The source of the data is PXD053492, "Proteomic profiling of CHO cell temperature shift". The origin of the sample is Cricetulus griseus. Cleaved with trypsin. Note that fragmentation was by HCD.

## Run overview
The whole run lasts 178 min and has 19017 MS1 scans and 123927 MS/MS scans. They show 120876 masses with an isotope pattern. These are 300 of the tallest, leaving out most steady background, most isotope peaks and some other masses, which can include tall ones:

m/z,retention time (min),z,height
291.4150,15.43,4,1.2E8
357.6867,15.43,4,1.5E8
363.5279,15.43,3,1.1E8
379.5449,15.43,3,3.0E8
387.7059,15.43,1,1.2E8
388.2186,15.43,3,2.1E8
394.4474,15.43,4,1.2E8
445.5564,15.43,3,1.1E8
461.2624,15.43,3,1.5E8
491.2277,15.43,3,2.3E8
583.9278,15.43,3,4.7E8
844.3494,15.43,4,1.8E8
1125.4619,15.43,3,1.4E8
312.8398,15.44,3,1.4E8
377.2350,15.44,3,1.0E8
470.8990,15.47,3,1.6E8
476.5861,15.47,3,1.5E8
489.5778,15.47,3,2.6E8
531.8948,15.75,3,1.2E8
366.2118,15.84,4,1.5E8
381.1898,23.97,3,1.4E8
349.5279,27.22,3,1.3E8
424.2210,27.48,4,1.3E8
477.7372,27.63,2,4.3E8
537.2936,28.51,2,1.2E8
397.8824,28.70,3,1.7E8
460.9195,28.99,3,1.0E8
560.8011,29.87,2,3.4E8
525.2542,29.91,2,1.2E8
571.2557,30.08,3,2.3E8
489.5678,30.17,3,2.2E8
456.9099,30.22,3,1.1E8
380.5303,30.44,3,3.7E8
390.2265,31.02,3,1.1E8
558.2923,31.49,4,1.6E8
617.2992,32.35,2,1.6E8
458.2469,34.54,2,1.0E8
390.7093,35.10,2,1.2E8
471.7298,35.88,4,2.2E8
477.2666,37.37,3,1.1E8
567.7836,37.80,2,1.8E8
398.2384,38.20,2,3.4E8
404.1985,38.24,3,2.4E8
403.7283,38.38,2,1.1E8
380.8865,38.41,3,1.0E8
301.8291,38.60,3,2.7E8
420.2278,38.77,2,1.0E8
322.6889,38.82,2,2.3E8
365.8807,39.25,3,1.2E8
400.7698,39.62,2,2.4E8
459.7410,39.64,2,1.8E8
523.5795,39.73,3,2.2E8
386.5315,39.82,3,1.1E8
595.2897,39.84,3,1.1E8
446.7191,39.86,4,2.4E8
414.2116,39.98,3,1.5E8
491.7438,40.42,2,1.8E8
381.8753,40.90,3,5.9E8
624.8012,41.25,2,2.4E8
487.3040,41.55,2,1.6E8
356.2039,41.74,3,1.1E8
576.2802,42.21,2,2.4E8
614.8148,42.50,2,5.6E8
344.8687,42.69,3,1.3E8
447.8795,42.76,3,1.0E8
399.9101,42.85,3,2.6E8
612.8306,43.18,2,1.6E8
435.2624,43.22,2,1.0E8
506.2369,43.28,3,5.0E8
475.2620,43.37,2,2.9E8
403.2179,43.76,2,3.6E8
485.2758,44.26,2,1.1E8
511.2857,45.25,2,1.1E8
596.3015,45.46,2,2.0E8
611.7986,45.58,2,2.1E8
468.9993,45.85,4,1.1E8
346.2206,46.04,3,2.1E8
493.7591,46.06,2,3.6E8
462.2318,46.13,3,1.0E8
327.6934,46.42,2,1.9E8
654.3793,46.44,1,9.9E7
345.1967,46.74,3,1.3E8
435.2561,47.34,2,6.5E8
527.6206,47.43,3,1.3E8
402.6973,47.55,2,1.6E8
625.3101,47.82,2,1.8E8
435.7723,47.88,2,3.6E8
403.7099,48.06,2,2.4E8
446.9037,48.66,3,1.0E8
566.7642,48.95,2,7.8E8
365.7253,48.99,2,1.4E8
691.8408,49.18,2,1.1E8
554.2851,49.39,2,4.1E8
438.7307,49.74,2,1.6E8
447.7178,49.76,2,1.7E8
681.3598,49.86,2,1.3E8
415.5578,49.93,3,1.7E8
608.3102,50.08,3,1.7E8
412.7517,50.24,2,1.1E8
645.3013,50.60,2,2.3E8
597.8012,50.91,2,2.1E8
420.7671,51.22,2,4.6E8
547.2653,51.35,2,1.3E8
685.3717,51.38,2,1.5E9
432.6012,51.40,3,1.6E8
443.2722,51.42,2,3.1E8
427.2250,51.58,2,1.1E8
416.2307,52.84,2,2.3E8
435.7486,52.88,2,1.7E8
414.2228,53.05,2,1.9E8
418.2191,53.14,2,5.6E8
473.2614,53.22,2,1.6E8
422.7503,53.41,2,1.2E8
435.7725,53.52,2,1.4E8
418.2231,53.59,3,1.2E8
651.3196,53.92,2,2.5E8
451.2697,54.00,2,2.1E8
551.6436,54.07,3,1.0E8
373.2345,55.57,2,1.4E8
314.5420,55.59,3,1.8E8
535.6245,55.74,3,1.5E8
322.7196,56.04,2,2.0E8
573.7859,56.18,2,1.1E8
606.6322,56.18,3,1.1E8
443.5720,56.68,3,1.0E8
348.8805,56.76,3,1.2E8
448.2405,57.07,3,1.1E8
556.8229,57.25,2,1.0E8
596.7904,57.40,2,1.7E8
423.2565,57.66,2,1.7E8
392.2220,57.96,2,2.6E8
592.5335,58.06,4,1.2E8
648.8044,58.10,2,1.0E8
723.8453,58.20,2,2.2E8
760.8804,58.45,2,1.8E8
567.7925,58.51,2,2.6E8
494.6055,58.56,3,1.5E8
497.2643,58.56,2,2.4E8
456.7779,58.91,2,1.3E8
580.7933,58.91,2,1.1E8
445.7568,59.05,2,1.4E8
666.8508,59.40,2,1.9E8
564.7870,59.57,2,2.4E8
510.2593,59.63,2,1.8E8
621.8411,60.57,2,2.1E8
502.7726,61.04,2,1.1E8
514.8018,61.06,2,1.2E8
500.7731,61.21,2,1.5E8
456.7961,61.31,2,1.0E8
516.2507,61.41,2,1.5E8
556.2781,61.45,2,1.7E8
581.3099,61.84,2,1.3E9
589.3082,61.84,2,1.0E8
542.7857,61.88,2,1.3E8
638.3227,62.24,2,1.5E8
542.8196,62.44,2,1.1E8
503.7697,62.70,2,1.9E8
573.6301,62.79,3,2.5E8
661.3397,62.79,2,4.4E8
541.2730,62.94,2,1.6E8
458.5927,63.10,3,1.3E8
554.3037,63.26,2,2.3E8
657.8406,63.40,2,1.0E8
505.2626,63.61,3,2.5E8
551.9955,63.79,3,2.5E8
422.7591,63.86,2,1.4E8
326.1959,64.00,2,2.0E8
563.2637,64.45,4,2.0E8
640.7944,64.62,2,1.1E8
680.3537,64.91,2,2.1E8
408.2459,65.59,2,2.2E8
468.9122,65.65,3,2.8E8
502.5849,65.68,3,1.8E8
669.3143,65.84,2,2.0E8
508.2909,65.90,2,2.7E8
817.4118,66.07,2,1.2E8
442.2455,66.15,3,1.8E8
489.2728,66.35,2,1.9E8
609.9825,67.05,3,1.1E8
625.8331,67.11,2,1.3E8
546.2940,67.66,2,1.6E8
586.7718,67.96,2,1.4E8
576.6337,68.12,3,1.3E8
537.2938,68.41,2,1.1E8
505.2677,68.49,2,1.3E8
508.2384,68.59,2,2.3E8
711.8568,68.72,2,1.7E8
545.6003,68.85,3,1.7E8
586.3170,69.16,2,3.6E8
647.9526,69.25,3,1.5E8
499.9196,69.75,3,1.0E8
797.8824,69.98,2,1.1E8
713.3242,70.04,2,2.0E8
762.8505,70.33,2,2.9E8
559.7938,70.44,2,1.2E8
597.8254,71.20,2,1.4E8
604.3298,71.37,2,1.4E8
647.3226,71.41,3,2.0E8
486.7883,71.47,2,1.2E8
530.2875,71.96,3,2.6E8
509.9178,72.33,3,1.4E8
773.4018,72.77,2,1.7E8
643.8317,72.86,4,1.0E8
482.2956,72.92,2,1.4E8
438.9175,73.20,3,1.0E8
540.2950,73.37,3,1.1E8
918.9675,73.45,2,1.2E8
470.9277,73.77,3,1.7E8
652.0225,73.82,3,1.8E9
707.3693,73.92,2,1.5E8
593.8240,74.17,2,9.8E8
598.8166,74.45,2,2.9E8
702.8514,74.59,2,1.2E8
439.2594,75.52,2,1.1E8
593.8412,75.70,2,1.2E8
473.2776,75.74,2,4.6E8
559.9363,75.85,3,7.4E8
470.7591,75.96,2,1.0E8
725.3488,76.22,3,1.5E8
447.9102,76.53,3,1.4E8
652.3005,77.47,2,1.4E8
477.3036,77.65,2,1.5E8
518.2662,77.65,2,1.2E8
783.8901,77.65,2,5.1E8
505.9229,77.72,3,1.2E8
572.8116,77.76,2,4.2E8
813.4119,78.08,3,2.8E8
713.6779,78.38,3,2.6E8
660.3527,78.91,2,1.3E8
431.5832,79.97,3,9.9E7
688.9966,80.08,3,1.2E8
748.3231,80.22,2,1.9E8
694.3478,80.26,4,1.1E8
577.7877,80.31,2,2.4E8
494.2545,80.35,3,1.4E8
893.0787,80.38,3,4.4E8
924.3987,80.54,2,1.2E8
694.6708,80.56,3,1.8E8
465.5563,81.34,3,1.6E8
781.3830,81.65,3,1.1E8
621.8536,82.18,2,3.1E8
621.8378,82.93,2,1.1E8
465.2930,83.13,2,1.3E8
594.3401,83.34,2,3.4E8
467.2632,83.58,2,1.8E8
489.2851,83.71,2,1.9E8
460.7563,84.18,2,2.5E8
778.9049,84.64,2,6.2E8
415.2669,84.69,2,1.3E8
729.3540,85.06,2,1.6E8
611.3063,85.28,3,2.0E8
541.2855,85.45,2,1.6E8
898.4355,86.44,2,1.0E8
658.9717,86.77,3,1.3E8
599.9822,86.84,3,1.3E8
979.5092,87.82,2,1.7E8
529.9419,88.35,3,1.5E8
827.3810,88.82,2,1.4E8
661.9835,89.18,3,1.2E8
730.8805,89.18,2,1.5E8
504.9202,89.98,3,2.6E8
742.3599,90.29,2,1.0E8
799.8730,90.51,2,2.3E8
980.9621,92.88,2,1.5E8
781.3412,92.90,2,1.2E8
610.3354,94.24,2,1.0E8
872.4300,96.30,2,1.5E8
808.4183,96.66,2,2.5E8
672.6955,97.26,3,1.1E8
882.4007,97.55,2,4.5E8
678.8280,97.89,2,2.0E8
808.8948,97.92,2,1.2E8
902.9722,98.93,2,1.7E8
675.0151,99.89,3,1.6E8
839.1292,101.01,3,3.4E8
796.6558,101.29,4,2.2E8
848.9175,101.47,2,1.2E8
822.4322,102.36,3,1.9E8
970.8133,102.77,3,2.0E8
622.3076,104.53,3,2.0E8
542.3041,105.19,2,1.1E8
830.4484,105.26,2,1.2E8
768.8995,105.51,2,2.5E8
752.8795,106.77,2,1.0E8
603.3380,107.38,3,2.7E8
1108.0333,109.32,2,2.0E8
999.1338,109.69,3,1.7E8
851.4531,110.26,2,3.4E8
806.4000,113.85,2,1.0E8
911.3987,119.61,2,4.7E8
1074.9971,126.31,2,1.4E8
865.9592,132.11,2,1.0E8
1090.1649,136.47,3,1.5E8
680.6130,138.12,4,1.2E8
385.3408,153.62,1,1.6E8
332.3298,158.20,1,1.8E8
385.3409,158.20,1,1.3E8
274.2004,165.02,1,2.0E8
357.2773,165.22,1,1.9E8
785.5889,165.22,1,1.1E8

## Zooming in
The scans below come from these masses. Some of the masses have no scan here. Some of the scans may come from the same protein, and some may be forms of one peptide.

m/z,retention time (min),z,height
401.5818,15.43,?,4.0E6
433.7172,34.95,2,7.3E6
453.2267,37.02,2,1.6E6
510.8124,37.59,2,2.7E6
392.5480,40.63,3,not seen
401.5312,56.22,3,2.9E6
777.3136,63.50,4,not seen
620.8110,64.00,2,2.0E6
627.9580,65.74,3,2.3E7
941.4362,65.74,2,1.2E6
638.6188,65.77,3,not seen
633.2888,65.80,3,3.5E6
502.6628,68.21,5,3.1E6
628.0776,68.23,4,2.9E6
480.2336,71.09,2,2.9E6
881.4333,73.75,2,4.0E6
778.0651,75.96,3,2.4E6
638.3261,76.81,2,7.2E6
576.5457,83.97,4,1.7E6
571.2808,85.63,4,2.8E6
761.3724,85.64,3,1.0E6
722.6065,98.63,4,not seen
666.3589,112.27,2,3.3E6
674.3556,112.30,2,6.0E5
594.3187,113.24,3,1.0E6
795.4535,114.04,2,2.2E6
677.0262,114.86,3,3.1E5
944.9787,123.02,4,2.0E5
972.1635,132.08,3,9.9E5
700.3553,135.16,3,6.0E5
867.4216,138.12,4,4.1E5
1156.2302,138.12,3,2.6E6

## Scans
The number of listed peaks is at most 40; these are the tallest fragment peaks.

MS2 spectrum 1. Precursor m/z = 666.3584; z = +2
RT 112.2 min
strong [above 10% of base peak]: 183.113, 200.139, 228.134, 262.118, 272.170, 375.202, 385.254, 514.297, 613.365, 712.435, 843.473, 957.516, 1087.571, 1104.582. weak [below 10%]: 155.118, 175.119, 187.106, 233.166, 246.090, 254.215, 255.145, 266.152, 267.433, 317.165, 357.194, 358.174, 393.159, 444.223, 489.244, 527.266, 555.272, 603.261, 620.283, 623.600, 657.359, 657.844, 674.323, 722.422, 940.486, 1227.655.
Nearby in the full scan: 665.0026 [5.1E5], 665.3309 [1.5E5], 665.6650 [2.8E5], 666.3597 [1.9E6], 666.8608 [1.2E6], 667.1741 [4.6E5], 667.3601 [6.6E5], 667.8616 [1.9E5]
Call: NLFNMVVEIPR, probability 99%
Source protein: inorganic diphosphatase (LOC100756805, A0A8C2M1F1)
Fragment ions: 200.139 -> a2; 957.516 -> y8; 1104.582 -> y9; 712.435 -> y6; 613.365 -> y5; 228.134 -> b2; 843.473 -> y7; 272.170 -> y2; 375.202 -> b3; 514.297 -> y4; 385.254 -> y3; 262.118 -> int. FN; 940.486 -> y8-NH3; 175.119 -> y1; 620.283 -> b5; 489.244 -> b4; 358.174 -> b3-NH3; 393.159 -> int. FNM; 246.090 -> int. NM; 357.194 -> b3-H2O; 657.359 -> p-H2O++; 444.223 -> int. NMVV; 255.145 -> y2-NH3; 603.261 -> b5-NH3; 657.844 -> p-NH3++

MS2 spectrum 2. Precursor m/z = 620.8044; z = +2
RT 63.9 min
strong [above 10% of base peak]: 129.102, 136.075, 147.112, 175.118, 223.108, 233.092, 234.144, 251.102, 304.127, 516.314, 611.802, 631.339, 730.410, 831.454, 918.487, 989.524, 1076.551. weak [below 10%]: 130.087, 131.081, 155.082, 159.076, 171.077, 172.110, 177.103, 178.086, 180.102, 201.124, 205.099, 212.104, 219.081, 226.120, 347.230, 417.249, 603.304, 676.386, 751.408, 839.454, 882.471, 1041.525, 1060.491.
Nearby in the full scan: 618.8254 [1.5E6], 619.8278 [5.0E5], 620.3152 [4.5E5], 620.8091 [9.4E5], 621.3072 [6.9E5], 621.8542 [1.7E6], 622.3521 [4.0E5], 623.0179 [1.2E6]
Call: QASDYESLISK, probability 99%
Source protein: Girdin isoform X1 (Ccdc88a, A0A9J7F057)
Fragment ions: 136.075 -> imm(Y); 129.102 -> y1-H2O; 611.802 -> p-H2O++; 234.144 -> y2; 147.112 -> y1; 1041.525 -> y9; 839.454 -> y7; 676.386 -> y6; 172.110 -> a2; 347.230 -> y3; 130.087 -> y1-NH3

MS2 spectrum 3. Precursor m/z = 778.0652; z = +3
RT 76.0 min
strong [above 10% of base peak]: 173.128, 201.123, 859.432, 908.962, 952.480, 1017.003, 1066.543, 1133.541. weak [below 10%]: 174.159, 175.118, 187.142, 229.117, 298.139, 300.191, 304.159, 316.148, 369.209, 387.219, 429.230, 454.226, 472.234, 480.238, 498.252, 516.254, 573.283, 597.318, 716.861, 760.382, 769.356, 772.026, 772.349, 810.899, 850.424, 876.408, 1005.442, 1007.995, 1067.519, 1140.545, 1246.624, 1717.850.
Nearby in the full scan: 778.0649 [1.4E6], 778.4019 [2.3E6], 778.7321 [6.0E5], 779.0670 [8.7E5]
Call: SLVESVPTSSVIKESNIEEER, probability 99%
Source protein: inorganic diphosphatase (LOC100756805, A0A8C2M1F1)
Fragment ions: 859.432 -> y15++; 1017.003 -> y18++; 173.128 -> a2; 201.123 -> b2; 952.480 -> y17++; 1066.543 -> y19++; 1133.541 -> y9; 908.962 -> y16++; 1246.624 -> y10; 1007.995 -> y18-H2O++; 1005.442 -> y8; 300.191 -> b3; 229.117 -> int. VE; 298.139 -> int. VES-H2O; 876.408 -> y7; 760.382 -> y13++; 850.424 -> y15-H2O++; 498.252 -> b5-H2O; 772.349 -> y6-NH3; 1717.850 -> y15; 175.118 -> y1; 429.230 -> b4; 316.148 -> int. VES; 304.159 -> y2; 387.219 -> int. SSVI; 597.318 -> b6-H2O; 810.899 -> y14++; 716.861 -> y12++

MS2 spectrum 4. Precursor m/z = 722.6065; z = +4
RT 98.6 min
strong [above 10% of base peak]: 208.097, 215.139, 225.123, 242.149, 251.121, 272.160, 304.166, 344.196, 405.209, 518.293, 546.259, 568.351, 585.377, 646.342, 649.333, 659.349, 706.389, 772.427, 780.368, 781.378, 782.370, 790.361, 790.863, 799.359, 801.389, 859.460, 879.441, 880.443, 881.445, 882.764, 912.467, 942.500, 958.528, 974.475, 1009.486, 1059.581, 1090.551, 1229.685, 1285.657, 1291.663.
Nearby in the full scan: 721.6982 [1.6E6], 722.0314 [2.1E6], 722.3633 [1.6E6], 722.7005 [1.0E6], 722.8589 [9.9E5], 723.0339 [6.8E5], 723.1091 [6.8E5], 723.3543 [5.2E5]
Call: LQPFHSTELEDDAIYSVHVPTGLYR, probability 90%
Source protein: ARF GTPase-activating protein GIT1 (I79_013368, G3HRA3)
Fragment ions: 706.389 -> y6; 242.149 -> b2; 882.764 -> y23+++; 942.500 -> y8; 646.342 -> y11++; 225.123 -> b2-NH3; 790.863 -> b14-NH3++ isotope; 790.361 -> b14-NH3++; 1291.663 -> y11; 801.389 -> y21+++; 974.475 -> y17++
Likely interfering peptide: TLGLTVSLIQDAGR, 2+, precursor 722.41. Ions: 215.139 -> b2; 272.160 -> b3; 546.259 -> y5; 659.349 -> y6; 772.427 -> y7; 859.460 -> y8; 958.528 -> y9; 1059.581 -> y10; 1229.685 -> y12

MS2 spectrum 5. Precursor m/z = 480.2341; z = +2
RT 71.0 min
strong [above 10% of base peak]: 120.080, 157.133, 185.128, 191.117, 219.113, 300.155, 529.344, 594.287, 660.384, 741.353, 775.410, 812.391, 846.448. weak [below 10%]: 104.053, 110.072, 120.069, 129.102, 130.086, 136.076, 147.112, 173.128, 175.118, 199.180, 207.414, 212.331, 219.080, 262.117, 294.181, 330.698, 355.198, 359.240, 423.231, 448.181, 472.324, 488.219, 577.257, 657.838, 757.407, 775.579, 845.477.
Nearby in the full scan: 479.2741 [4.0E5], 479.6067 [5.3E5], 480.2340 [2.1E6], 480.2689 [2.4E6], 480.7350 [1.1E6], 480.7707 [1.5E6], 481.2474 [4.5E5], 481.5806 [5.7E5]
Call: FAFNGEFK, probability 99%
Source protein: inorganic diphosphatase (LOC100756805, A0A8C2M1F1)
Fragment ions: 120.080 -> imm(F); 191.117 -> a2; 741.353 -> y6; 812.391 -> y7; 219.113 -> b2; 594.287 -> y5; 294.181 -> y2; 129.102 -> y1-H2O; 147.112 -> y1; 448.181 -> int. FNGE; 262.117 -> int. FN; 577.257 -> y5-NH3; 130.086 -> y1-NH3
Likely interfering peptide: LADMGIAIR, 2+, precursor 480.27. Ions: 175.118 -> y1; 185.128 -> b2; 300.155 -> b3; 359.240 -> y3; 472.324 -> y4; 488.219 -> b5; 529.344 -> y5; 660.384 -> y6; 775.410 -> y7; 846.448 -> y8

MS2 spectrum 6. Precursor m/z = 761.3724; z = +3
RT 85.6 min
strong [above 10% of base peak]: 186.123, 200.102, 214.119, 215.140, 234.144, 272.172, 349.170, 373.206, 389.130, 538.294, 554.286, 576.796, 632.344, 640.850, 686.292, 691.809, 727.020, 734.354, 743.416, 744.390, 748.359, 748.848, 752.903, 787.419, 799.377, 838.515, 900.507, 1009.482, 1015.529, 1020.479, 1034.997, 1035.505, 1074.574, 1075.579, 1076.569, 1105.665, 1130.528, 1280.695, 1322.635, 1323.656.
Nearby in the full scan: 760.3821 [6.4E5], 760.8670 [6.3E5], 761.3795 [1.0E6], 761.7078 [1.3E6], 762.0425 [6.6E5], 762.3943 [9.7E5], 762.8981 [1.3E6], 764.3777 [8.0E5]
Call: NVDGHYISPFHDIPLEVDSK, probability 90%
Source protein: inorganic diphosphatase (LOC100756805, A0A8C2M1F1)
Fragment ions: 787.419 -> y7; 691.809 -> b12++; 186.123 -> a2; 234.144 -> y2; 1035.505 -> y18++ isotope; 1015.529 -> y9; 576.796 -> y10++; 554.286 -> int. PLEVD; 799.377 -> b7; 1130.528 -> b10; 214.119 -> b2; 349.170 -> y3; 748.359 -> b13++; 1034.997 -> y18++; 900.507 -> y8; 686.292 -> b6

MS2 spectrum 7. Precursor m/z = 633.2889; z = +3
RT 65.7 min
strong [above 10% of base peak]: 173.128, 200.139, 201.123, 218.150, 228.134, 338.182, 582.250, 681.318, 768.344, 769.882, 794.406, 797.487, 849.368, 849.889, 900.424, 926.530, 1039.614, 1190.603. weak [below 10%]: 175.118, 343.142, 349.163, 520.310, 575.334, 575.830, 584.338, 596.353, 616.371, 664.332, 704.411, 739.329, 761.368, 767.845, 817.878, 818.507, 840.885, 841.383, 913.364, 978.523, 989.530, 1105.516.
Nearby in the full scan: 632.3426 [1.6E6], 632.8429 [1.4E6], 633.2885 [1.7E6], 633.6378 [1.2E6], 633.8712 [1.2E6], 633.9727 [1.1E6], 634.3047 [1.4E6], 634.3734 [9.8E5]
Call: TVYGGGC[Carbamidomethyl]SEMLM[Oxidation]AHAVAK, probability 55%; TVYGGGC[Carbamidomethyl]SEM[Oxidation]LMAHAVAK, probability 35%
Localization is not certain.
Source protein: T-complex protein 1 subunit beta (Cct2, G3HZ42)
Fragment ions (best match): 173.128 -> a2; 201.123 -> b2; 849.368 -> y16++; 200.139 -> y2-H2O; 768.344 -> y15++ isotope; 218.150 -> y2; 767.845 -> y15++; 739.329 -> y14++; 596.353 -> y6
Likely interfering peptide: VTC[Carbamidomethyl]PNHPDAILVEDYR, 3+, precursor 633.64. Ions: 175.118 -> y1; 338.182 -> y2; 582.250 -> y4; 681.318 -> y5; 794.406 -> y6; 978.523 -> y8; 1105.516 -> b10; 1190.603 -> y10

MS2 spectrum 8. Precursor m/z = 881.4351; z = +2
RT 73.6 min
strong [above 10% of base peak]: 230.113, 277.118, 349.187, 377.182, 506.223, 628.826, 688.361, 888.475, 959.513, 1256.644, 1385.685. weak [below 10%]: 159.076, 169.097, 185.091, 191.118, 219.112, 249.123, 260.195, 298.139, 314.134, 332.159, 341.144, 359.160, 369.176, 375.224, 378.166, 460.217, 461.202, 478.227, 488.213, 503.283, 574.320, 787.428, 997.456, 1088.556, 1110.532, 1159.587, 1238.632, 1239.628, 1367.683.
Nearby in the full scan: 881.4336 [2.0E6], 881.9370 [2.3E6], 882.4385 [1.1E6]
Call: TGAFEPAEATVNAQDLK, probability 99%
Source protein: Notchless protein homolog 1 (Nle1, A0A8C2LPZ9)
Fragment ions: 1256.644 -> y12; 230.113 -> b3; 628.826 -> y12++; 959.513 -> y9; 506.223 -> b5; 888.475 -> y8; 688.361 -> y6; 377.182 -> b4; 277.118 -> int. FE; 349.187 -> a4; 1385.685 -> y13; 1088.556 -> y10; 488.213 -> b5-H2O; 478.227 -> a5; 159.076 -> b2; 787.428 -> y7; 1159.587 -> y11; 1239.628 -> y12-NH3; 298.139 -> int. EPA; 574.320 -> y5; 219.112 -> int. AF; 260.195 -> y2; 1238.632 -> y12-H2O; 169.097 -> int. PA; 369.176 -> int. PAEA; 1367.683 -> y13-H2O; 191.118 -> int. AF-CO; 249.123 -> int. FE-CO; 375.224 -> y3; 503.283 -> y4

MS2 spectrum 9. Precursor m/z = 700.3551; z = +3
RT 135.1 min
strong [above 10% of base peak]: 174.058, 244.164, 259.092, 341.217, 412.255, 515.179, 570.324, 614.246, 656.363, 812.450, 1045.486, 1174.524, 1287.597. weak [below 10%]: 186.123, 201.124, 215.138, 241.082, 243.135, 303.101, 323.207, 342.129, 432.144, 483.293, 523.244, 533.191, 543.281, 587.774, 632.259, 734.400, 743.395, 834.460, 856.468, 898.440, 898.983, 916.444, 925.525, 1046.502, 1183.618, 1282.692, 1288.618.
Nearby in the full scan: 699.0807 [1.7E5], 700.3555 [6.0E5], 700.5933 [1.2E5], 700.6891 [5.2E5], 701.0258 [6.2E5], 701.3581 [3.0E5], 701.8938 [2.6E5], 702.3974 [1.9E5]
Call: no peptide assigned

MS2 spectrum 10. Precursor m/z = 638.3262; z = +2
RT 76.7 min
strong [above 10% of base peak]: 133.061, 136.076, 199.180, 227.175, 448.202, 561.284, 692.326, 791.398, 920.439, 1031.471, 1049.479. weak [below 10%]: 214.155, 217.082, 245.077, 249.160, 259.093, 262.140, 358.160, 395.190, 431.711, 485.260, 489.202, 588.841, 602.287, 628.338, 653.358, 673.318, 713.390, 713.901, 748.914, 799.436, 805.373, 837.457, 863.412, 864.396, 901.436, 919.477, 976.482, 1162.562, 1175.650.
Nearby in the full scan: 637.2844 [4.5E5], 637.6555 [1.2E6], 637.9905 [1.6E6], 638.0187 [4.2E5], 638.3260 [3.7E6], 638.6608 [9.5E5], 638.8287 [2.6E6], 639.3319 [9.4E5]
Call: LIEEVMIGEDK, probability 99%
Source protein: T-complex protein 1 subunit beta (Cct2, G3HZ42)
Fragment ions: 199.180 -> a2; 1049.479 -> y9; 692.326 -> y6; 227.175 -> b2; 448.202 -> y4; 920.439 -> y8; 791.398 -> y7; 561.284 -> y5; 1031.471 -> y9-H2O; 262.140 -> y2; 358.160 -> int. EEV; 259.093 -> int. EE; 245.077 -> int. ED; 217.082 -> int. ED-CO; 1162.562 -> y10; 485.260 -> b4; 489.202 -> int. EEVM

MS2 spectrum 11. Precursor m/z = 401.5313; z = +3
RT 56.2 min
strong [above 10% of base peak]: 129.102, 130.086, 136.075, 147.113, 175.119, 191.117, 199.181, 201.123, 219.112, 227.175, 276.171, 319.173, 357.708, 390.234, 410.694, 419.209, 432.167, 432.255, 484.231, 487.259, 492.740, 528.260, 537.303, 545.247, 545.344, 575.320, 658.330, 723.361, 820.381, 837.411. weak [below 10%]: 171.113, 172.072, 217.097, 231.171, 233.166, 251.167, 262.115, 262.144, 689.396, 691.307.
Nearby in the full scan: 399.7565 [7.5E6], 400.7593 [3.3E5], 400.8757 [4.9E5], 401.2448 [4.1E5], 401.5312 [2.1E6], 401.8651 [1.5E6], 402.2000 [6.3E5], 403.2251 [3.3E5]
Compared with scan 5, this peptide measures about 243.12 Da heavier. Shared peaks include scan 5's b2 and y1. Moved by the same mass: that scan's y2 to 537.303 (y4 here), y5 to 837.411 (y7 here).
Call: FAFNGEFKDK, probability 99%
Source protein: inorganic diphosphatase (LOC100756805, A0A8C2M1F1)
Fragment ions: 191.117 -> a2; 837.411 -> y7; 129.102 -> y1-H2O; 723.361 -> y6; 219.112 -> b2; 147.113 -> y1; 492.740 -> y8++; 419.209 -> y7++; 537.303 -> y4; 820.381 -> y7-NH3; 484.231 -> y8-NH3++; 130.086 -> y1-NH3; 390.234 -> y3; 528.260 -> y9++; 410.694 -> y7-NH3++; 276.171 -> int. FK; 262.144 -> y2; 172.072 -> int. NG

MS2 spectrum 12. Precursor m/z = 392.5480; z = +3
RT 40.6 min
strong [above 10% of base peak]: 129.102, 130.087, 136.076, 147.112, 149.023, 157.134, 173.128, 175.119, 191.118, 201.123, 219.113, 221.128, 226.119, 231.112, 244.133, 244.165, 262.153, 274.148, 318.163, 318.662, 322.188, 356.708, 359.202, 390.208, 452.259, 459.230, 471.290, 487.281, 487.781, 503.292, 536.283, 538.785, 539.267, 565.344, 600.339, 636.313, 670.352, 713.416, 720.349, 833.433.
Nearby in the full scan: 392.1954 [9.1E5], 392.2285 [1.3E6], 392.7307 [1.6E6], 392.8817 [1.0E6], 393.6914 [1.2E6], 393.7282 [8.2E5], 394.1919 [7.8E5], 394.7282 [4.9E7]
Call: VDKLESELSR, probability 90%
Source protein: Girdin isoform X1 (Ccdc88a, A0A9J7F057)
Fragment ions: 175.119 -> y1; 833.433 -> y7; 720.349 -> y6; 538.785 -> y9++; 262.153 -> y2; 244.133 -> y4-NH3++

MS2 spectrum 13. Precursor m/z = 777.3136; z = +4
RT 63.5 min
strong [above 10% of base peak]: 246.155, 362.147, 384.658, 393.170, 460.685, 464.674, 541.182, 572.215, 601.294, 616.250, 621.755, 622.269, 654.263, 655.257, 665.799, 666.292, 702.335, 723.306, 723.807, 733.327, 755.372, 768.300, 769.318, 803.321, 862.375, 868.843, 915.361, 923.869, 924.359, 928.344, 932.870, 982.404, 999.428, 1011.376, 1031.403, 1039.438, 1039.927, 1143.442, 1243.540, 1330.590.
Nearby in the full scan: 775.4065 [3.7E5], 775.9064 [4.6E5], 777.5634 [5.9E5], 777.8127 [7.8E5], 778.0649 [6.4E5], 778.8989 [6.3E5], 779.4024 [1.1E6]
Call: C[Carbamidomethyl]DHGAINC[Carbamidomethyl]TNVQMC[Carbamidomethyl]DSPFHC[Carbamidomethyl]TPEEAR, probability 99%
Source protein: inorganic diphosphatase (LOC100756805, A0A8C2M1F1)
Fragment ions: 868.843 -> y14++; 924.359 -> y15-NH3++; 803.321 -> y13++; 932.870 -> y15++; 654.263 -> b6; 768.300 -> b7; 665.799 -> y11++; 862.375 -> y7; 601.294 -> y5; 1039.438 -> y17++; 621.755 -> b11++; 622.269 -> y10++; 982.404 -> y16++; 541.182 -> b5; 1243.540 -> y10; 923.869 -> y15-H2O++; 246.155 -> y2; 1143.442 -> b10; 723.807 -> y12++ isotope; 928.344 -> b8; 464.674 -> b8++; 999.428 -> y8; 1330.590 -> y11; 384.658 -> b7++; 572.215 -> b10++; 1011.376 -> b9-H2O; 723.306 -> y12++; 702.335 -> y6

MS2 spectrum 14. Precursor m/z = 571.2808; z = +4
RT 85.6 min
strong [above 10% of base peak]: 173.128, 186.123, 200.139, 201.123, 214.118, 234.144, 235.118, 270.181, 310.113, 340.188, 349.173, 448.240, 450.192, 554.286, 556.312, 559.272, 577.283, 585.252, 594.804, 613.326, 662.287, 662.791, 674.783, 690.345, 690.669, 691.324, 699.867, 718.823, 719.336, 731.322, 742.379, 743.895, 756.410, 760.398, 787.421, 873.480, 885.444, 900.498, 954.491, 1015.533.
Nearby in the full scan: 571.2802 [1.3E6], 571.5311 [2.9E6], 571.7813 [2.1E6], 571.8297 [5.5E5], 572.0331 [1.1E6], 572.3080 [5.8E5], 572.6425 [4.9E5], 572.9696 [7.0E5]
Same neutral mass as scan 6, at another charge and at about the same time. The peaks in common include scan 6's b2, y2, y3, y7, y8 and y9.
Call: NVDGHYISPFHDIPLEVDSK, probability 90%
Source protein: inorganic diphosphatase (LOC100756805, A0A8C2M1F1)
Fragment ions: 186.123 -> a2; 787.421 -> y7; 234.144 -> y2; 577.283 -> y5; 690.345 -> y18+++; 349.173 -> y3; 448.240 -> y4; 214.118 -> b2; 742.379 -> y13++; 900.498 -> y8; 310.113 -> int. DGH; 340.188 -> int. PLE; 554.286 -> int. PLEVD; 559.272 -> y5-H2O; 1015.533 -> y9

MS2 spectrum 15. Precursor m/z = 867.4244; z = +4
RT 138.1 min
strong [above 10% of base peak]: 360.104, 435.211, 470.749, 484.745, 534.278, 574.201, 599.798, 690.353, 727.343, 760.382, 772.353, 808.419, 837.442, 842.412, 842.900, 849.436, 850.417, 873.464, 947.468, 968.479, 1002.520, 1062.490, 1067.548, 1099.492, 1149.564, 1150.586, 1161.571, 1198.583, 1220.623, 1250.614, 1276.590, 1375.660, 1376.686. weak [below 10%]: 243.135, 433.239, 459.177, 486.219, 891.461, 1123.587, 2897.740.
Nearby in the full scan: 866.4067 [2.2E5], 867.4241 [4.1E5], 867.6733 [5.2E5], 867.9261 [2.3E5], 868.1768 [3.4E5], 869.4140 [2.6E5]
Call: SAIRDDNPVVMLENELMYGVAFELPTEAQSK, probability 90%
Source protein: Pyruvate dehydrogenase E1 component subunit beta (Pdhb, A0A8C2M8Y5)
Fragment ions: 760.382 -> y7; 772.353 -> b7; 1067.548 -> b10; 873.464 -> y8; 534.278 -> b10++; 842.412 -> b15++; 1149.564 -> y10; 484.745 -> b9++; 1002.520 -> y9; 968.479 -> b9; 1198.583 -> b11; 1220.623 -> y11; 435.211 -> b8++; 599.798 -> b11++; 1376.686 -> y13; 433.239 -> y4; 486.219 -> int. LENE; 243.135 -> int. LE

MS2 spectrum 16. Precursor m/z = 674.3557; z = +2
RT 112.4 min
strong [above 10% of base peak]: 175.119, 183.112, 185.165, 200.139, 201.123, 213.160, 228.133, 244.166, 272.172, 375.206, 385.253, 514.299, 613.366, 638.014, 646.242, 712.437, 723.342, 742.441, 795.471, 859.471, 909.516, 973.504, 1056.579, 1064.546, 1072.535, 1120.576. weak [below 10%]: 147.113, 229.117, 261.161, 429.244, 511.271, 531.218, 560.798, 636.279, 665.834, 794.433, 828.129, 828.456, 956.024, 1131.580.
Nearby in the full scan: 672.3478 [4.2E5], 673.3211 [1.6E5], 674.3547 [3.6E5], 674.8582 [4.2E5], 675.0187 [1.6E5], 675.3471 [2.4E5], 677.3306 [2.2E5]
Relative to scan 1, this peptide measures about 15.99 Da heavier. Shared peaks include scan 1's b2, b3, y1, y2, y3, y4, y5 and y6. Shifted by that mass: that scan's b5 to 636.279, y7 to 859.471, y8 to 973.504, y9 to 1120.576.
Call: NLFNM[Oxidation]VVEIPR, probability 99%
Source protein: inorganic diphosphatase (LOC100756805, A0A8C2M1F1)
Fragment ions: 200.139 -> a2; 613.366 -> y5; 272.172 -> y2; 712.437 -> y6; 973.504 -> y8; 1120.576 -> y9; 1056.579 -> y9-CH4SO; 228.133 -> b2; 909.516 -> y8-CH4SO; 514.299 -> y4; 375.206 -> b3; 385.253 -> y3; 859.471 -> y7; 175.119 -> y1; 795.471 -> y7-CH4SO; 201.123 -> int. VE-CO; 261.161 -> int. LF; 229.117 -> int. VE; 560.798 -> y9++; 636.279 -> b5; 665.834 -> p-NH3++

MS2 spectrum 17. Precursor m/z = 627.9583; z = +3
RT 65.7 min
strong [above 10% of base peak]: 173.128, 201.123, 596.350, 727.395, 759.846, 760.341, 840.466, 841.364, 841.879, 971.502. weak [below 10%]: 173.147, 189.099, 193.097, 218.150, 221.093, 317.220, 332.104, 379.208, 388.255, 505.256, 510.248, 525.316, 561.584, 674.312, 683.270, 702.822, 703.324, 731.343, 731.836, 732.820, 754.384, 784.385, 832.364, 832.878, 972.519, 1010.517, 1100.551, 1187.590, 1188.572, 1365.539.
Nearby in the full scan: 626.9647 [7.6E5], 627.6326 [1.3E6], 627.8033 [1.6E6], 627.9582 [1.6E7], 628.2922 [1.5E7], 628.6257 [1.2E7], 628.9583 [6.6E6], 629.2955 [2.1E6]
Call: TVYGGGC[Carbamidomethyl]SEMLMAHAVAK, probability 99%
Source protein: T-complex protein 1 subunit beta (Cct2, G3HZ42)
Fragment ions: 173.128 -> a2; 201.123 -> b2; 841.364 -> y16++; 759.846 -> y15++; 727.395 -> y7; 971.502 -> y9; 840.466 -> y8; 596.350 -> y6; 525.316 -> y5; 388.255 -> y4; 218.150 -> y2; 1187.590 -> y11; 731.343 -> y14++; 1100.551 -> y10; 317.220 -> y3; 674.312 -> y12++; 332.104 -> int. GGGC[Carbamidomethyl]; 703.324 -> y13++ isotope; 221.093 -> int. YG; 832.878 -> b16++; 193.097 -> int. YG-CO; 379.208 -> int. AHAV; 832.364 -> y16-H2O++; 702.822 -> y13++

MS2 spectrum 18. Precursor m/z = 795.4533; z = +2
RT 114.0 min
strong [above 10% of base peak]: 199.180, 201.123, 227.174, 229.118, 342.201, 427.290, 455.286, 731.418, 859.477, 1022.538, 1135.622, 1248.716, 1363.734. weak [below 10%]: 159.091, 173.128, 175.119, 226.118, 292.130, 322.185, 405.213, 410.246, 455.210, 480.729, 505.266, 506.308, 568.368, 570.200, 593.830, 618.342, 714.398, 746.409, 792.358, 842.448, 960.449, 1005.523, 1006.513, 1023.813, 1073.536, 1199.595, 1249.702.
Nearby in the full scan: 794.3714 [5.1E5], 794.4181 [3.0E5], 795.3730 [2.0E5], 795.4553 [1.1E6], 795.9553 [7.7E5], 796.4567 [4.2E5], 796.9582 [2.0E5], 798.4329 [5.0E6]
Call: IIDIIYQPQAIFR, probability 99%
Source protein: Notchless protein homolog 1 (Nle1, A0A8C2LPZ9)
Fragment ions: 342.201 -> b3; 1022.538 -> y8; 731.418 -> y6; 1135.622 -> y9; 199.180 -> a2; 455.286 -> b4; 1363.734 -> y11; 427.290 -> a4; 227.174 -> b2; 201.123 -> int. ID-CO; 1248.716 -> y10; 229.118 -> int. ID; 842.448 -> y7-NH3; 568.368 -> b5; 175.119 -> y1; 322.185 -> y2; 405.213 -> int. IYQ; 505.266 -> int. DIIY; 714.398 -> y6-NH3; 292.130 -> int. YQ; 506.308 -> y4; 226.118 -> int. QP

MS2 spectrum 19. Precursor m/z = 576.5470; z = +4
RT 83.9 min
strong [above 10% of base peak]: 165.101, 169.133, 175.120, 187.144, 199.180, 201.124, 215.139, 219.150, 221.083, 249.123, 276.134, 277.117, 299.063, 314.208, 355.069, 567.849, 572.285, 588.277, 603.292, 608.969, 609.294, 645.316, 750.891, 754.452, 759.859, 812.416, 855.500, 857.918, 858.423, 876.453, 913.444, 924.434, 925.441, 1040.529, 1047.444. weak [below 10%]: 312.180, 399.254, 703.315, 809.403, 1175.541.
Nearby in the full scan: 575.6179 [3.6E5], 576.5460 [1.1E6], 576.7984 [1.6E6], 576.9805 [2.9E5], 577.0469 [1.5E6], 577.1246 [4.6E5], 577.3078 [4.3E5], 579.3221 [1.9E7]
Call: TLVFQPVTELKDQTDFEHR, probability 99%
Source protein: ATP-dependent 6-phosphofructokinase (Pfkm, A0A061IK94)
Fragment ions: 187.144 -> a2; 858.423 -> y14++ isotope; 857.918 -> y14++; 215.139 -> b2; 759.859 -> y12++; 588.277 -> y9++; 572.285 -> y14+++; 249.123 -> int. FE-CO; 1047.444 -> y8; 276.134 -> int. FQ; 175.120 -> y1; 913.444 -> y15-NH3++; 277.117 -> int. FE; 201.124 -> int. VT; 314.208 -> b3; 1175.541 -> y9; 703.315 -> y5; 809.403 -> y13++; 312.180 -> y2

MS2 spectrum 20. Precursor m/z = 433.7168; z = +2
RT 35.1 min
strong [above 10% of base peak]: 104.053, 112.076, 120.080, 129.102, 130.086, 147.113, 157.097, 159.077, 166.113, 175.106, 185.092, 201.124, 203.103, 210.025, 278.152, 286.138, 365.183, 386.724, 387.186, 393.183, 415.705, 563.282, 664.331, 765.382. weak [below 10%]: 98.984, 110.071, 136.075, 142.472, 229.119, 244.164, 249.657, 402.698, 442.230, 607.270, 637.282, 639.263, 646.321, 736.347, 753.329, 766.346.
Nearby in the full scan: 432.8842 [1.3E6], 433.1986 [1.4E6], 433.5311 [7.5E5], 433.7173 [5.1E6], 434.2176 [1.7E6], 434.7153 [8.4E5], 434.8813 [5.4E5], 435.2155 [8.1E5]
Call: TTTGLDMK, probability 99%
Source protein: T-complex protein 1 subunit beta (Cct2, G3HZ42)
Fragment ions: 664.331 -> y6; 175.106 -> a2; 278.152 -> y2; 130.086 -> y1-NH3; 203.103 -> b2; 129.102 -> y1-H2O; 563.282 -> y5; 147.113 -> y1; 185.092 -> b2-H2O; 393.183 -> y3; 765.382 -> y7; 387.186 -> int. TGLD; 104.053 -> imm(M); 201.124 -> int. LD-CO; 159.077 -> int. TG; 286.138 -> b3-H2O; 646.321 -> y6-H2O; 229.119 -> int. LD

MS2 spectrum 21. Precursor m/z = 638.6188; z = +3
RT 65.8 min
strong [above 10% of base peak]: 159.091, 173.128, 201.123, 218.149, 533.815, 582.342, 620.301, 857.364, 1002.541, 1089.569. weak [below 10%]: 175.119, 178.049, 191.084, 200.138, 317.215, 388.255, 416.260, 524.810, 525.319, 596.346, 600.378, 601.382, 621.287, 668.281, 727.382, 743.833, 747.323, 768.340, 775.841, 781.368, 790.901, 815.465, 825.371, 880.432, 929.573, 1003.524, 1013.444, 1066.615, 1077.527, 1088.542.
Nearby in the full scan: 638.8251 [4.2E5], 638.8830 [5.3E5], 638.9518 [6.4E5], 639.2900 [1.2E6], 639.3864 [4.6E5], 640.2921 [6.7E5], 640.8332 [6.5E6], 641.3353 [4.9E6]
Compared with scan 17, the neutral mass is about 31.98 Da heavier. Recurring here: that scan's b2, y2, y3, y4, y5 and y6. Moved by the same mass, divided by the ion's charge: scan 17's y14++ to 747.323, y15++ to 775.841, y16++ to 857.364.
Call: TVYGGGC[Carbamidomethyl]SEM[Oxidation]LM[Oxidation]AHAVAK, probability 99%
Source protein: T-complex protein 1 subunit beta (Cct2, G3HZ42)
Fragment ions: 173.128 -> a2; 201.123 -> b2; 857.364 -> y16++; 218.149 -> y2; 825.371 -> y16-CH4SO++; 388.255 -> y4; 775.841 -> y15++; 525.319 -> y5; 200.138 -> y2-H2O; 317.215 -> y3; 596.346 -> y6; 747.323 -> y14++; 1003.524 -> y9

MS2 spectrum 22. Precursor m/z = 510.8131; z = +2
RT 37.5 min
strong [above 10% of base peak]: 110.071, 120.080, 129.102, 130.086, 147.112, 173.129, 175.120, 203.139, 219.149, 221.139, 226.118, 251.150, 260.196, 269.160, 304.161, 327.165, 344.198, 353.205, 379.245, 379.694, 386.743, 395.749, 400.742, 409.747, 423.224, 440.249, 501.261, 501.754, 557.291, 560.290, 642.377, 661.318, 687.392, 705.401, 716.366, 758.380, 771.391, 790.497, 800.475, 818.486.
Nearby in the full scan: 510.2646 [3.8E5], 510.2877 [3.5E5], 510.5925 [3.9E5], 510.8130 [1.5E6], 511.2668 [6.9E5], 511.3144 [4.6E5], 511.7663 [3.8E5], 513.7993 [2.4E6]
Call: KIHPQTIIA, probability 55%
Source protein: T-complex protein 1 subunit beta (Cct2, G3HZ42), if the peptide is right
Fragment ions: 818.486 -> b7; 110.071 -> imm(H); 203.139 -> y2; 409.747 -> b7++; 353.205 -> b6++; 705.401 -> b6; 379.245 -> b3; 344.198 -> b6-H2O++; 400.742 -> b7-H2O++; 800.475 -> b7-H2O; 687.392 -> b6-H2O; 440.249 -> int. PQTI; 251.150 -> int. IH; 790.497 -> a7; 226.118 -> int. PQ; 327.165 -> int. PQT; 642.377 -> y6

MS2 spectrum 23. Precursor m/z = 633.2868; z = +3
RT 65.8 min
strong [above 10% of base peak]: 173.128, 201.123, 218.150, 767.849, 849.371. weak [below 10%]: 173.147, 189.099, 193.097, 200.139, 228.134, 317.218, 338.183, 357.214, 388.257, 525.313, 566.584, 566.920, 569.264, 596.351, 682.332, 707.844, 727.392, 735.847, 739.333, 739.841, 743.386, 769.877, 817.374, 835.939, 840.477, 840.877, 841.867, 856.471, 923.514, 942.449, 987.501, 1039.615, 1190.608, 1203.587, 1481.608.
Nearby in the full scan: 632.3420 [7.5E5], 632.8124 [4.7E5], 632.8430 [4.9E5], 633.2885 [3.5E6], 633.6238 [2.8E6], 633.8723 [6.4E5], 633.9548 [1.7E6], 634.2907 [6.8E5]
Relative to scan 21, the neutral mass is about 16.00 Da lighter. The peaks in common include that scan's b2, y2, y3, y4, y5 and y6. Moved by the same mass, divided by the ion's charge: that scan's y14++ to 739.333, y15++ to 767.849, y16++ to 849.371.
Call: TVYGGGC[Carbamidomethyl]SEMLM[Oxidation]AHAVAK, probability 50%; TVYGGGC[Carbamidomethyl]SEM[Oxidation]LMAHAVAK, probability 45%
Localization is not certain.
Source protein: T-complex protein 1 subunit beta (Cct2, G3HZ42)
Fragment ions (best match): 173.128 -> a2; 201.123 -> b2; 849.371 -> y16++; 767.849 -> y15++; 218.150 -> y2; 735.847 -> y15-CH4SO++; 596.351 -> y6; 817.374 -> y16-CH4SO++; 388.257 -> y4; 200.139 -> y2-H2O; 739.841 -> y14++ isotope; 739.333 -> y14++; 1203.587 -> y11; 856.471 -> y8; 566.920 -> y16+++ isotope; 525.313 -> y5; 317.218 -> y3; 566.584 -> y16+++; 743.386 -> y7; 923.514 -> y9-CH4SO

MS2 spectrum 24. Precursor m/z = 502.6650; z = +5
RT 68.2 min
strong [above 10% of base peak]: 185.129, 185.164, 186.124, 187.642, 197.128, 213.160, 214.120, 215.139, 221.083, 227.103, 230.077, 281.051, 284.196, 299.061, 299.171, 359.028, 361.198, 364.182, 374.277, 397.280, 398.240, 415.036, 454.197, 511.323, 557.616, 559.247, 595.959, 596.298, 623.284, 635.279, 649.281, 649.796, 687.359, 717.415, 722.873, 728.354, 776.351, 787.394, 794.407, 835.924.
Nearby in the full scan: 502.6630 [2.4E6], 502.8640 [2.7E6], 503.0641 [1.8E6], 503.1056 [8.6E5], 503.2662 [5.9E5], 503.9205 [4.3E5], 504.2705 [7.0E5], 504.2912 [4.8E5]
Call: VIAINVNDPEAEKFHDIDDVKK, probability 99%
Source protein: inorganic diphosphatase (LOC100756805, A0A8C2M1F1)
Fragment ions: 557.616 -> y14+++; 185.164 -> a2; 835.924 -> y14++; 213.160 -> b2; 284.196 -> b3; 722.873 -> y12++; 787.394 -> y13++; 596.298 -> y15+++ isotope; 511.323 -> b5; 374.277 -> y3; 398.240 -> int. AINV; 227.103 -> int. PE; 717.415 -> y6; 595.959 -> y15+++; 186.124 -> int. NV-CO; 230.077 -> int. ND; 299.171 -> int. AIN; 687.359 -> y11++; 214.120 -> int. NV; 397.280 -> b4; 187.642 -> y3++; 185.129 -> int. IA

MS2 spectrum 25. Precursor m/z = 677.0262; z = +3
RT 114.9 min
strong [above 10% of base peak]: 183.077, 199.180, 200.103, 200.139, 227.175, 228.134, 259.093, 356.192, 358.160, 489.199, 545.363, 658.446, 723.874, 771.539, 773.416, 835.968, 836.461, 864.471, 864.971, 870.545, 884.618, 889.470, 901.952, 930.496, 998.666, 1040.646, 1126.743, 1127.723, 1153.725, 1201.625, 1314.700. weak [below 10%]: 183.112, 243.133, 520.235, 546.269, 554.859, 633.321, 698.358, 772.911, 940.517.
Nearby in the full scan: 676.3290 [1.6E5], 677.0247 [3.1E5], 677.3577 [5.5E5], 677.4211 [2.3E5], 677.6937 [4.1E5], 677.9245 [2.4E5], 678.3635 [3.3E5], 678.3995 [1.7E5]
Relative to scan 10, this peptide measures about 753.42 Da heavier. The peaks in common include scan 10's b2. Moved by the same mass: that scan's y4 to 1201.625 (y11 here), y5 to 1314.700 (y12 here).
Call: LIEEVMIGEDKLIHFSGV, probability 90%
Source protein: T-complex protein 1 subunit beta (Cct2, G3HZ42)
Fragment ions: 199.180 -> a2; 227.175 -> b2; 1201.625 -> y11; 358.160 -> int. EEV; 901.952 -> y16++; 1314.700 -> y12; 773.416 -> y14++ isotope; 489.199 -> int. EEVM; 546.269 -> y5; 772.911 -> y14++

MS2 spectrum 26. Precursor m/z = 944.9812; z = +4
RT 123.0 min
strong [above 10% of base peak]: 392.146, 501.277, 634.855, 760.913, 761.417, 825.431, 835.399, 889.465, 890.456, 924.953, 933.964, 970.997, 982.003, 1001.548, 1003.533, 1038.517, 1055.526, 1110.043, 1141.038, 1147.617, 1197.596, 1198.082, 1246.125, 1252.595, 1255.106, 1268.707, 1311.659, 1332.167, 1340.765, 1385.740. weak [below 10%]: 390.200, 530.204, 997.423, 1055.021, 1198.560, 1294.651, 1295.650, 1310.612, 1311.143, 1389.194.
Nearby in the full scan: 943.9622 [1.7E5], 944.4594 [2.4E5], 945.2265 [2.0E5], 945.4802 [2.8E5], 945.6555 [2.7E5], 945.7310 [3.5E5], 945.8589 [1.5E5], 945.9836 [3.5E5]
Call: FLELGKEDELHPELESLEGDLDPGLPSTEDVILK, probability 90%
Source protein: ARF GTPase-activating protein GIT1 (I79_013368, G3HRA3)
Fragment ions: 1001.548 -> y9; 634.855 -> y12++; 1255.106 -> b22++; 501.277 -> y9++; 1268.707 -> y12; 1141.038 -> b20++; 890.456 -> b15++; 933.964 -> b16++; 1055.526 -> y20-NH3++; 1311.659 -> b11; 982.003 -> b17-NH3++; 924.953 -> b16-H2O++; 1197.596 -> b21++; 1055.021 -> b18++; 390.200 -> b3; 1295.650 -> b11-NH3 isotope; 1294.651 -> b11-NH3

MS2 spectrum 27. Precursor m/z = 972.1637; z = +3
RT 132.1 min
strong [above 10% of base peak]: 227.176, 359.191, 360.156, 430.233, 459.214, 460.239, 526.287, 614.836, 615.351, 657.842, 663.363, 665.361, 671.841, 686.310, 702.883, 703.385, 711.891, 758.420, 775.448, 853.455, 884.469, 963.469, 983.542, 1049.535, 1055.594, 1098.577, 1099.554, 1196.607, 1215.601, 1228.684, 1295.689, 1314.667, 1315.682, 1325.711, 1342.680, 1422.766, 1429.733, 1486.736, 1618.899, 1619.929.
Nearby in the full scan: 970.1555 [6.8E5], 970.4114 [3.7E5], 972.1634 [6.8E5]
Call: LLVQFQDEGGQVLGSPFDVPVDITPDK selected as M+1, probability 90%
Source protein: Notchless protein homolog 1 (Nle1, A0A8C2LPZ9)
Fragment ions: 884.469 -> y8; 1342.680 -> y12; 1215.601 -> b11; 359.191 -> y3; 1486.736 -> y14; 227.176 -> b2; 460.239 -> y4; 360.156 -> int. PFD; 1314.667 -> b12; 526.287 -> int. PVDIT; 1098.577 -> y10; 671.841 -> y12++; 983.542 -> y9; 1429.733 -> y13

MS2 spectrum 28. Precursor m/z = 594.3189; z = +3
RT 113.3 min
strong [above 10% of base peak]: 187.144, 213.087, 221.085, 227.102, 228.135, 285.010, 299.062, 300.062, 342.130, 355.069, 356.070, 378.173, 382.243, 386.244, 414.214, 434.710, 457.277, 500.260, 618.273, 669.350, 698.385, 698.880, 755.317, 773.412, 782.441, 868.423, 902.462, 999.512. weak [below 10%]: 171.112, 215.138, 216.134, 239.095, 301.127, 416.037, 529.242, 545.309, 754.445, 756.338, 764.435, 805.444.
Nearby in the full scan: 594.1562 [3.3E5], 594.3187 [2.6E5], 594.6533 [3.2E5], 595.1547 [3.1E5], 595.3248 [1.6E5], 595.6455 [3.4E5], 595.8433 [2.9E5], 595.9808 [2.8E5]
Call: SKGLAPDLPEDLYHLI, probability 70%; SKGLAPDIPEDLYHLI, probability 30%
Mass alone cannot separate the I and L versions.
Source protein: Small ribosomal subunit protein uS15 (RPS13, Q9WVH0)
Fragment ions (best match): 669.350 -> b7; 500.260 -> y8++; 782.441 -> b8; 999.512 -> y8; 773.412 -> y6; 457.277 -> b5; 382.243 -> y3; 902.462 -> y7; 342.130 -> int. PED; 618.273 -> int. PEDLY; 414.214 -> int. LYH; 386.244 -> b4; 545.309 -> y4; 216.134 -> b2; 529.242 -> int. DLYH; 754.445 -> a8; 764.435 -> b8-H2O

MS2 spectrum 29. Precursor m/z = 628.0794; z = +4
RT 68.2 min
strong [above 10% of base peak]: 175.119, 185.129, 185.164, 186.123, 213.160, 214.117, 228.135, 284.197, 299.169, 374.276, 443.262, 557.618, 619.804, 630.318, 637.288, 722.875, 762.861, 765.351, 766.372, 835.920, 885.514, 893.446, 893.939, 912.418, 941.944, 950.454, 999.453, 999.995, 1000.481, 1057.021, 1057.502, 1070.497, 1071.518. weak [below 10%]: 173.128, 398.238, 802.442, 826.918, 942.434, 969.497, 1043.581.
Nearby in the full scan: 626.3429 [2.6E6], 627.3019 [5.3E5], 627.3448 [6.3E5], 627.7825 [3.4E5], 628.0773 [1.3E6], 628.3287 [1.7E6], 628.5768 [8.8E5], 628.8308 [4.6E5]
The same neutral mass as scan 24, in a different charge state and at about the same time. The peaks in common include scan 24's b2, b3, y3, y12++, y14++ and y14+++.
Call: VIAINVNDPEAEKFHDIDDVKK, probability 90%
Source protein: inorganic diphosphatase (LOC100756805, A0A8C2M1F1)
Fragment ions: 185.164 -> a2; 835.920 -> y14++; 950.454 -> y16++; 213.160 -> b2; 185.129 -> int. IA; 299.169 -> int. AIN; 186.123 -> int. NV-CO; 1057.021 -> y18++; 284.197 -> b3; 999.995 -> y17++; 722.875 -> y12++; 557.618 -> y14+++; 374.276 -> y3; 941.944 -> y16-NH3++; 893.446 -> y15++; 228.135 -> int. IN; 214.117 -> int. NV; 766.372 -> y20+++; 826.918 -> y14-H2O++; 969.497 -> y8; 398.238 -> int. AINV

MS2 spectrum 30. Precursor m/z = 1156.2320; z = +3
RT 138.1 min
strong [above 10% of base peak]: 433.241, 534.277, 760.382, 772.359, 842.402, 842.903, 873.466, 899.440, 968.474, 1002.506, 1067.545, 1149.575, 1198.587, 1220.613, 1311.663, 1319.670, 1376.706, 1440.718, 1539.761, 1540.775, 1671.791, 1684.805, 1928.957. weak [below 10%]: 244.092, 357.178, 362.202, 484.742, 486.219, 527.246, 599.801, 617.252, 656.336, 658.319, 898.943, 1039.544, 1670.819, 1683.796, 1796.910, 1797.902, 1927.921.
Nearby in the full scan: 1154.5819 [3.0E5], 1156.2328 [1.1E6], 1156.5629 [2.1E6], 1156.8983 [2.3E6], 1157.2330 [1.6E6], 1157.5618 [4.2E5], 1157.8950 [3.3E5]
The same neutral mass as scan 15, in a different charge state and at about the same time. Shared peaks include scan 15's b15++, y4, y7, y8, y9, y10, y11 and y13.
Call: SAIRDDNPVVMLENELMYGVAFELPTEAQSK, probability 99%
Source protein: Pyruvate dehydrogenase E1 component subunit beta (Pdhb, A0A8C2M8Y5)
Fragment ions: 760.382 -> y7; 1067.545 -> b10; 1220.613 -> y11; 1149.575 -> y10; 842.903 -> b15++ isotope; 873.466 -> y8; 1376.706 -> y13; 842.402 -> b15++; 968.474 -> b9; 1198.587 -> b11; 1002.506 -> y9; 1540.775 -> y14 isotope; 1539.761 -> y14; 772.359 -> b7; 1311.663 -> b12; 433.241 -> y4; 1440.718 -> b13; 1319.670 -> y12; 534.277 -> b10++; 1684.805 -> b15 isotope; 599.801 -> b11++; 1670.819 -> y15; 244.092 -> int. EN; 357.178 -> int. LEN; 1039.544 -> a10; 486.219 -> int. LENE; 362.202 -> y3; 527.246 -> int. PTEAQ; 658.319 -> b6; 484.742 -> b9++; 1683.796 -> b15; 898.943 -> b16++; 1927.921 -> b17; 656.336 -> b12++

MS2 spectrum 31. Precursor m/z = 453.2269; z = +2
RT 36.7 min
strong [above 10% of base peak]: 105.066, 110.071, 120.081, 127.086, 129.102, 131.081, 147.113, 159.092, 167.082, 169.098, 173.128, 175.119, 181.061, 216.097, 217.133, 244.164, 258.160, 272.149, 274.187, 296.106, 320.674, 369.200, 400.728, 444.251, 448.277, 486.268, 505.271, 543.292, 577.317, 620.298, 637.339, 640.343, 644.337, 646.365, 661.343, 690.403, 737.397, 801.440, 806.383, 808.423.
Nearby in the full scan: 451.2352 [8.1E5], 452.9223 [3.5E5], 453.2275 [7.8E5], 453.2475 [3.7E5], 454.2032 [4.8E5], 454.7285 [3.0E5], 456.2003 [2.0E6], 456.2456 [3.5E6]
Call: VWDTTAGR, probability 98%
Source protein: Notchless protein homolog 1 (Nle1, A0A8C2LPZ9)
Fragment ions: 620.298 -> y6; 175.119 -> y1; 505.271 -> y5; 806.383 -> y7; 258.160 -> a2; 159.092 -> imm(W)

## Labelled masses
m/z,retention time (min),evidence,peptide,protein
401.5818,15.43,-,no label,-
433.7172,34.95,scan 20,TTTGLDMK,Cct2
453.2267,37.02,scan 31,VWDTTAGR,Nle1
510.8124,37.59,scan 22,KIHPQTIIA (uncertain),"Cct2, if the peptide is right"
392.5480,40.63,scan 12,VDKLESELSR,Ccdc88a
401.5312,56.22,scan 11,FAFNGEFKDK,inorganic diphosphatase (A0A8C2M1F1)
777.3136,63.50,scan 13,C[Carbamidomethyl]DHGAINC[Carbamidomethyl]TNVQMC[Carbamidomethyl]DSPFHC[Carbamidomethyl]TPEEAR,inorganic diphosphatase (A0A8C2M1F1)
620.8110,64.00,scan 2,QASDYESLISK,Ccdc88a
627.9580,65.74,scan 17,TVYGGGC[Carbamidomethyl]SEMLMAHAVAK,Cct2
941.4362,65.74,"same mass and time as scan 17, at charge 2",TVYGGGC[Carbamidomethyl]SEMLMAHAVAK,Cct2
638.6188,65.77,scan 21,TVYGGGC[Carbamidomethyl]SEM[Oxidation]LM[Oxidation]AHAVAK,Cct2
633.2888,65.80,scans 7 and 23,TVYGGGC[Carbamidomethyl]SEMLM[Oxidation]AHAVAK (site uncertain),Cct2
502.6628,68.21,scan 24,VIAINVNDPEAEKFHDIDDVKK,inorganic diphosphatase (A0A8C2M1F1)
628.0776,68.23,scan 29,VIAINVNDPEAEKFHDIDDVKK,inorganic diphosphatase (A0A8C2M1F1)
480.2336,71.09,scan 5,FAFNGEFK,inorganic diphosphatase (A0A8C2M1F1)
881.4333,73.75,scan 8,TGAFEPAEATVNAQDLK,Nle1
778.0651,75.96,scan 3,SLVESVPTSSVIKESNIEEER,inorganic diphosphatase (A0A8C2M1F1)
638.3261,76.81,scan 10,LIEEVMIGEDK,Cct2
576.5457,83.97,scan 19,TLVFQPVTELKDQTDFEHR,Pfkm
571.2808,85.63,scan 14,NVDGHYISPFHDIPLEVDSK,inorganic diphosphatase (A0A8C2M1F1)
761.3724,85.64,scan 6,NVDGHYISPFHDIPLEVDSK,inorganic diphosphatase (A0A8C2M1F1)
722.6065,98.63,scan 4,LQPFHSTELEDDAIYSVHVPTGLYR,ARF GTPase-activating protein GIT1 (G3HRA3)
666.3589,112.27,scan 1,NLFNMVVEIPR,inorganic diphosphatase (A0A8C2M1F1)
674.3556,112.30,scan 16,NLFNM[Oxidation]VVEIPR,inorganic diphosphatase (A0A8C2M1F1)
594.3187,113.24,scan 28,SKGLAPDLPEDLYHLI (I or L uncertain),RPS13
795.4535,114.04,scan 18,IIDIIYQPQAIFR,Nle1
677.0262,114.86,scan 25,LIEEVMIGEDKLIHFSGV,Cct2
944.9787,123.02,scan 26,FLELGKEDELHPELESLEGDLDPGLPSTEDVILK,ARF GTPase-activating protein GIT1 (G3HRA3)
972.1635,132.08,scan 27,LLVQFQDEGGQVLGSPFDVPVDITPDK selected as M+1,Nle1
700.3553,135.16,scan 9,no label,-
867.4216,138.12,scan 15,SAIRDDNPVVMLENELMYGVAFELPTEAQSK,Pdhb
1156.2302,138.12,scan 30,SAIRDDNPVVMLENELMYGVAFELPTEAQSK,Pdhb

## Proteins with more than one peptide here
- Scans 1, 3, 5, 6, 11, 13, 14, 16, 24 and 29: 7 peptides of inorganic diphosphatase (LOC100756805, A0A8C2M1F1). These scans cover residues 49-68, 85-95, 199-220, 247-256 and 278-324 of its 329 residues.
- Scans 2 and 12: 2 peptides of Girdin isoform X1 (Ccdc88a, A0A9J7F057). These scans cover residues 322-331 and 1170-1180 of its 2025 residues.
- Scans 4 and 26: 2 peptides of ARF GTPase-activating protein GIT1 (I79_013368, G3HRA3). These scans cover residues 579-603 and 663-696 of its 809 residues.
- Scans 7, 10, 17, 20, 21, 23 and 25: 4 peptides of T-complex protein 1 subunit beta (Cct2, G3HZ42). These scans cover residues 348-365, 406-423 and 474-481 of its 535 residues. Scan 22 may belong here too.
- Scans 8, 18, 27 and 31: 4 peptides of Notchless protein homolog 1 (Nle1, A0A8C2LPZ9). These scans cover residues 17-43, 87-99, 230-237 and 303-319 of its 485 residues.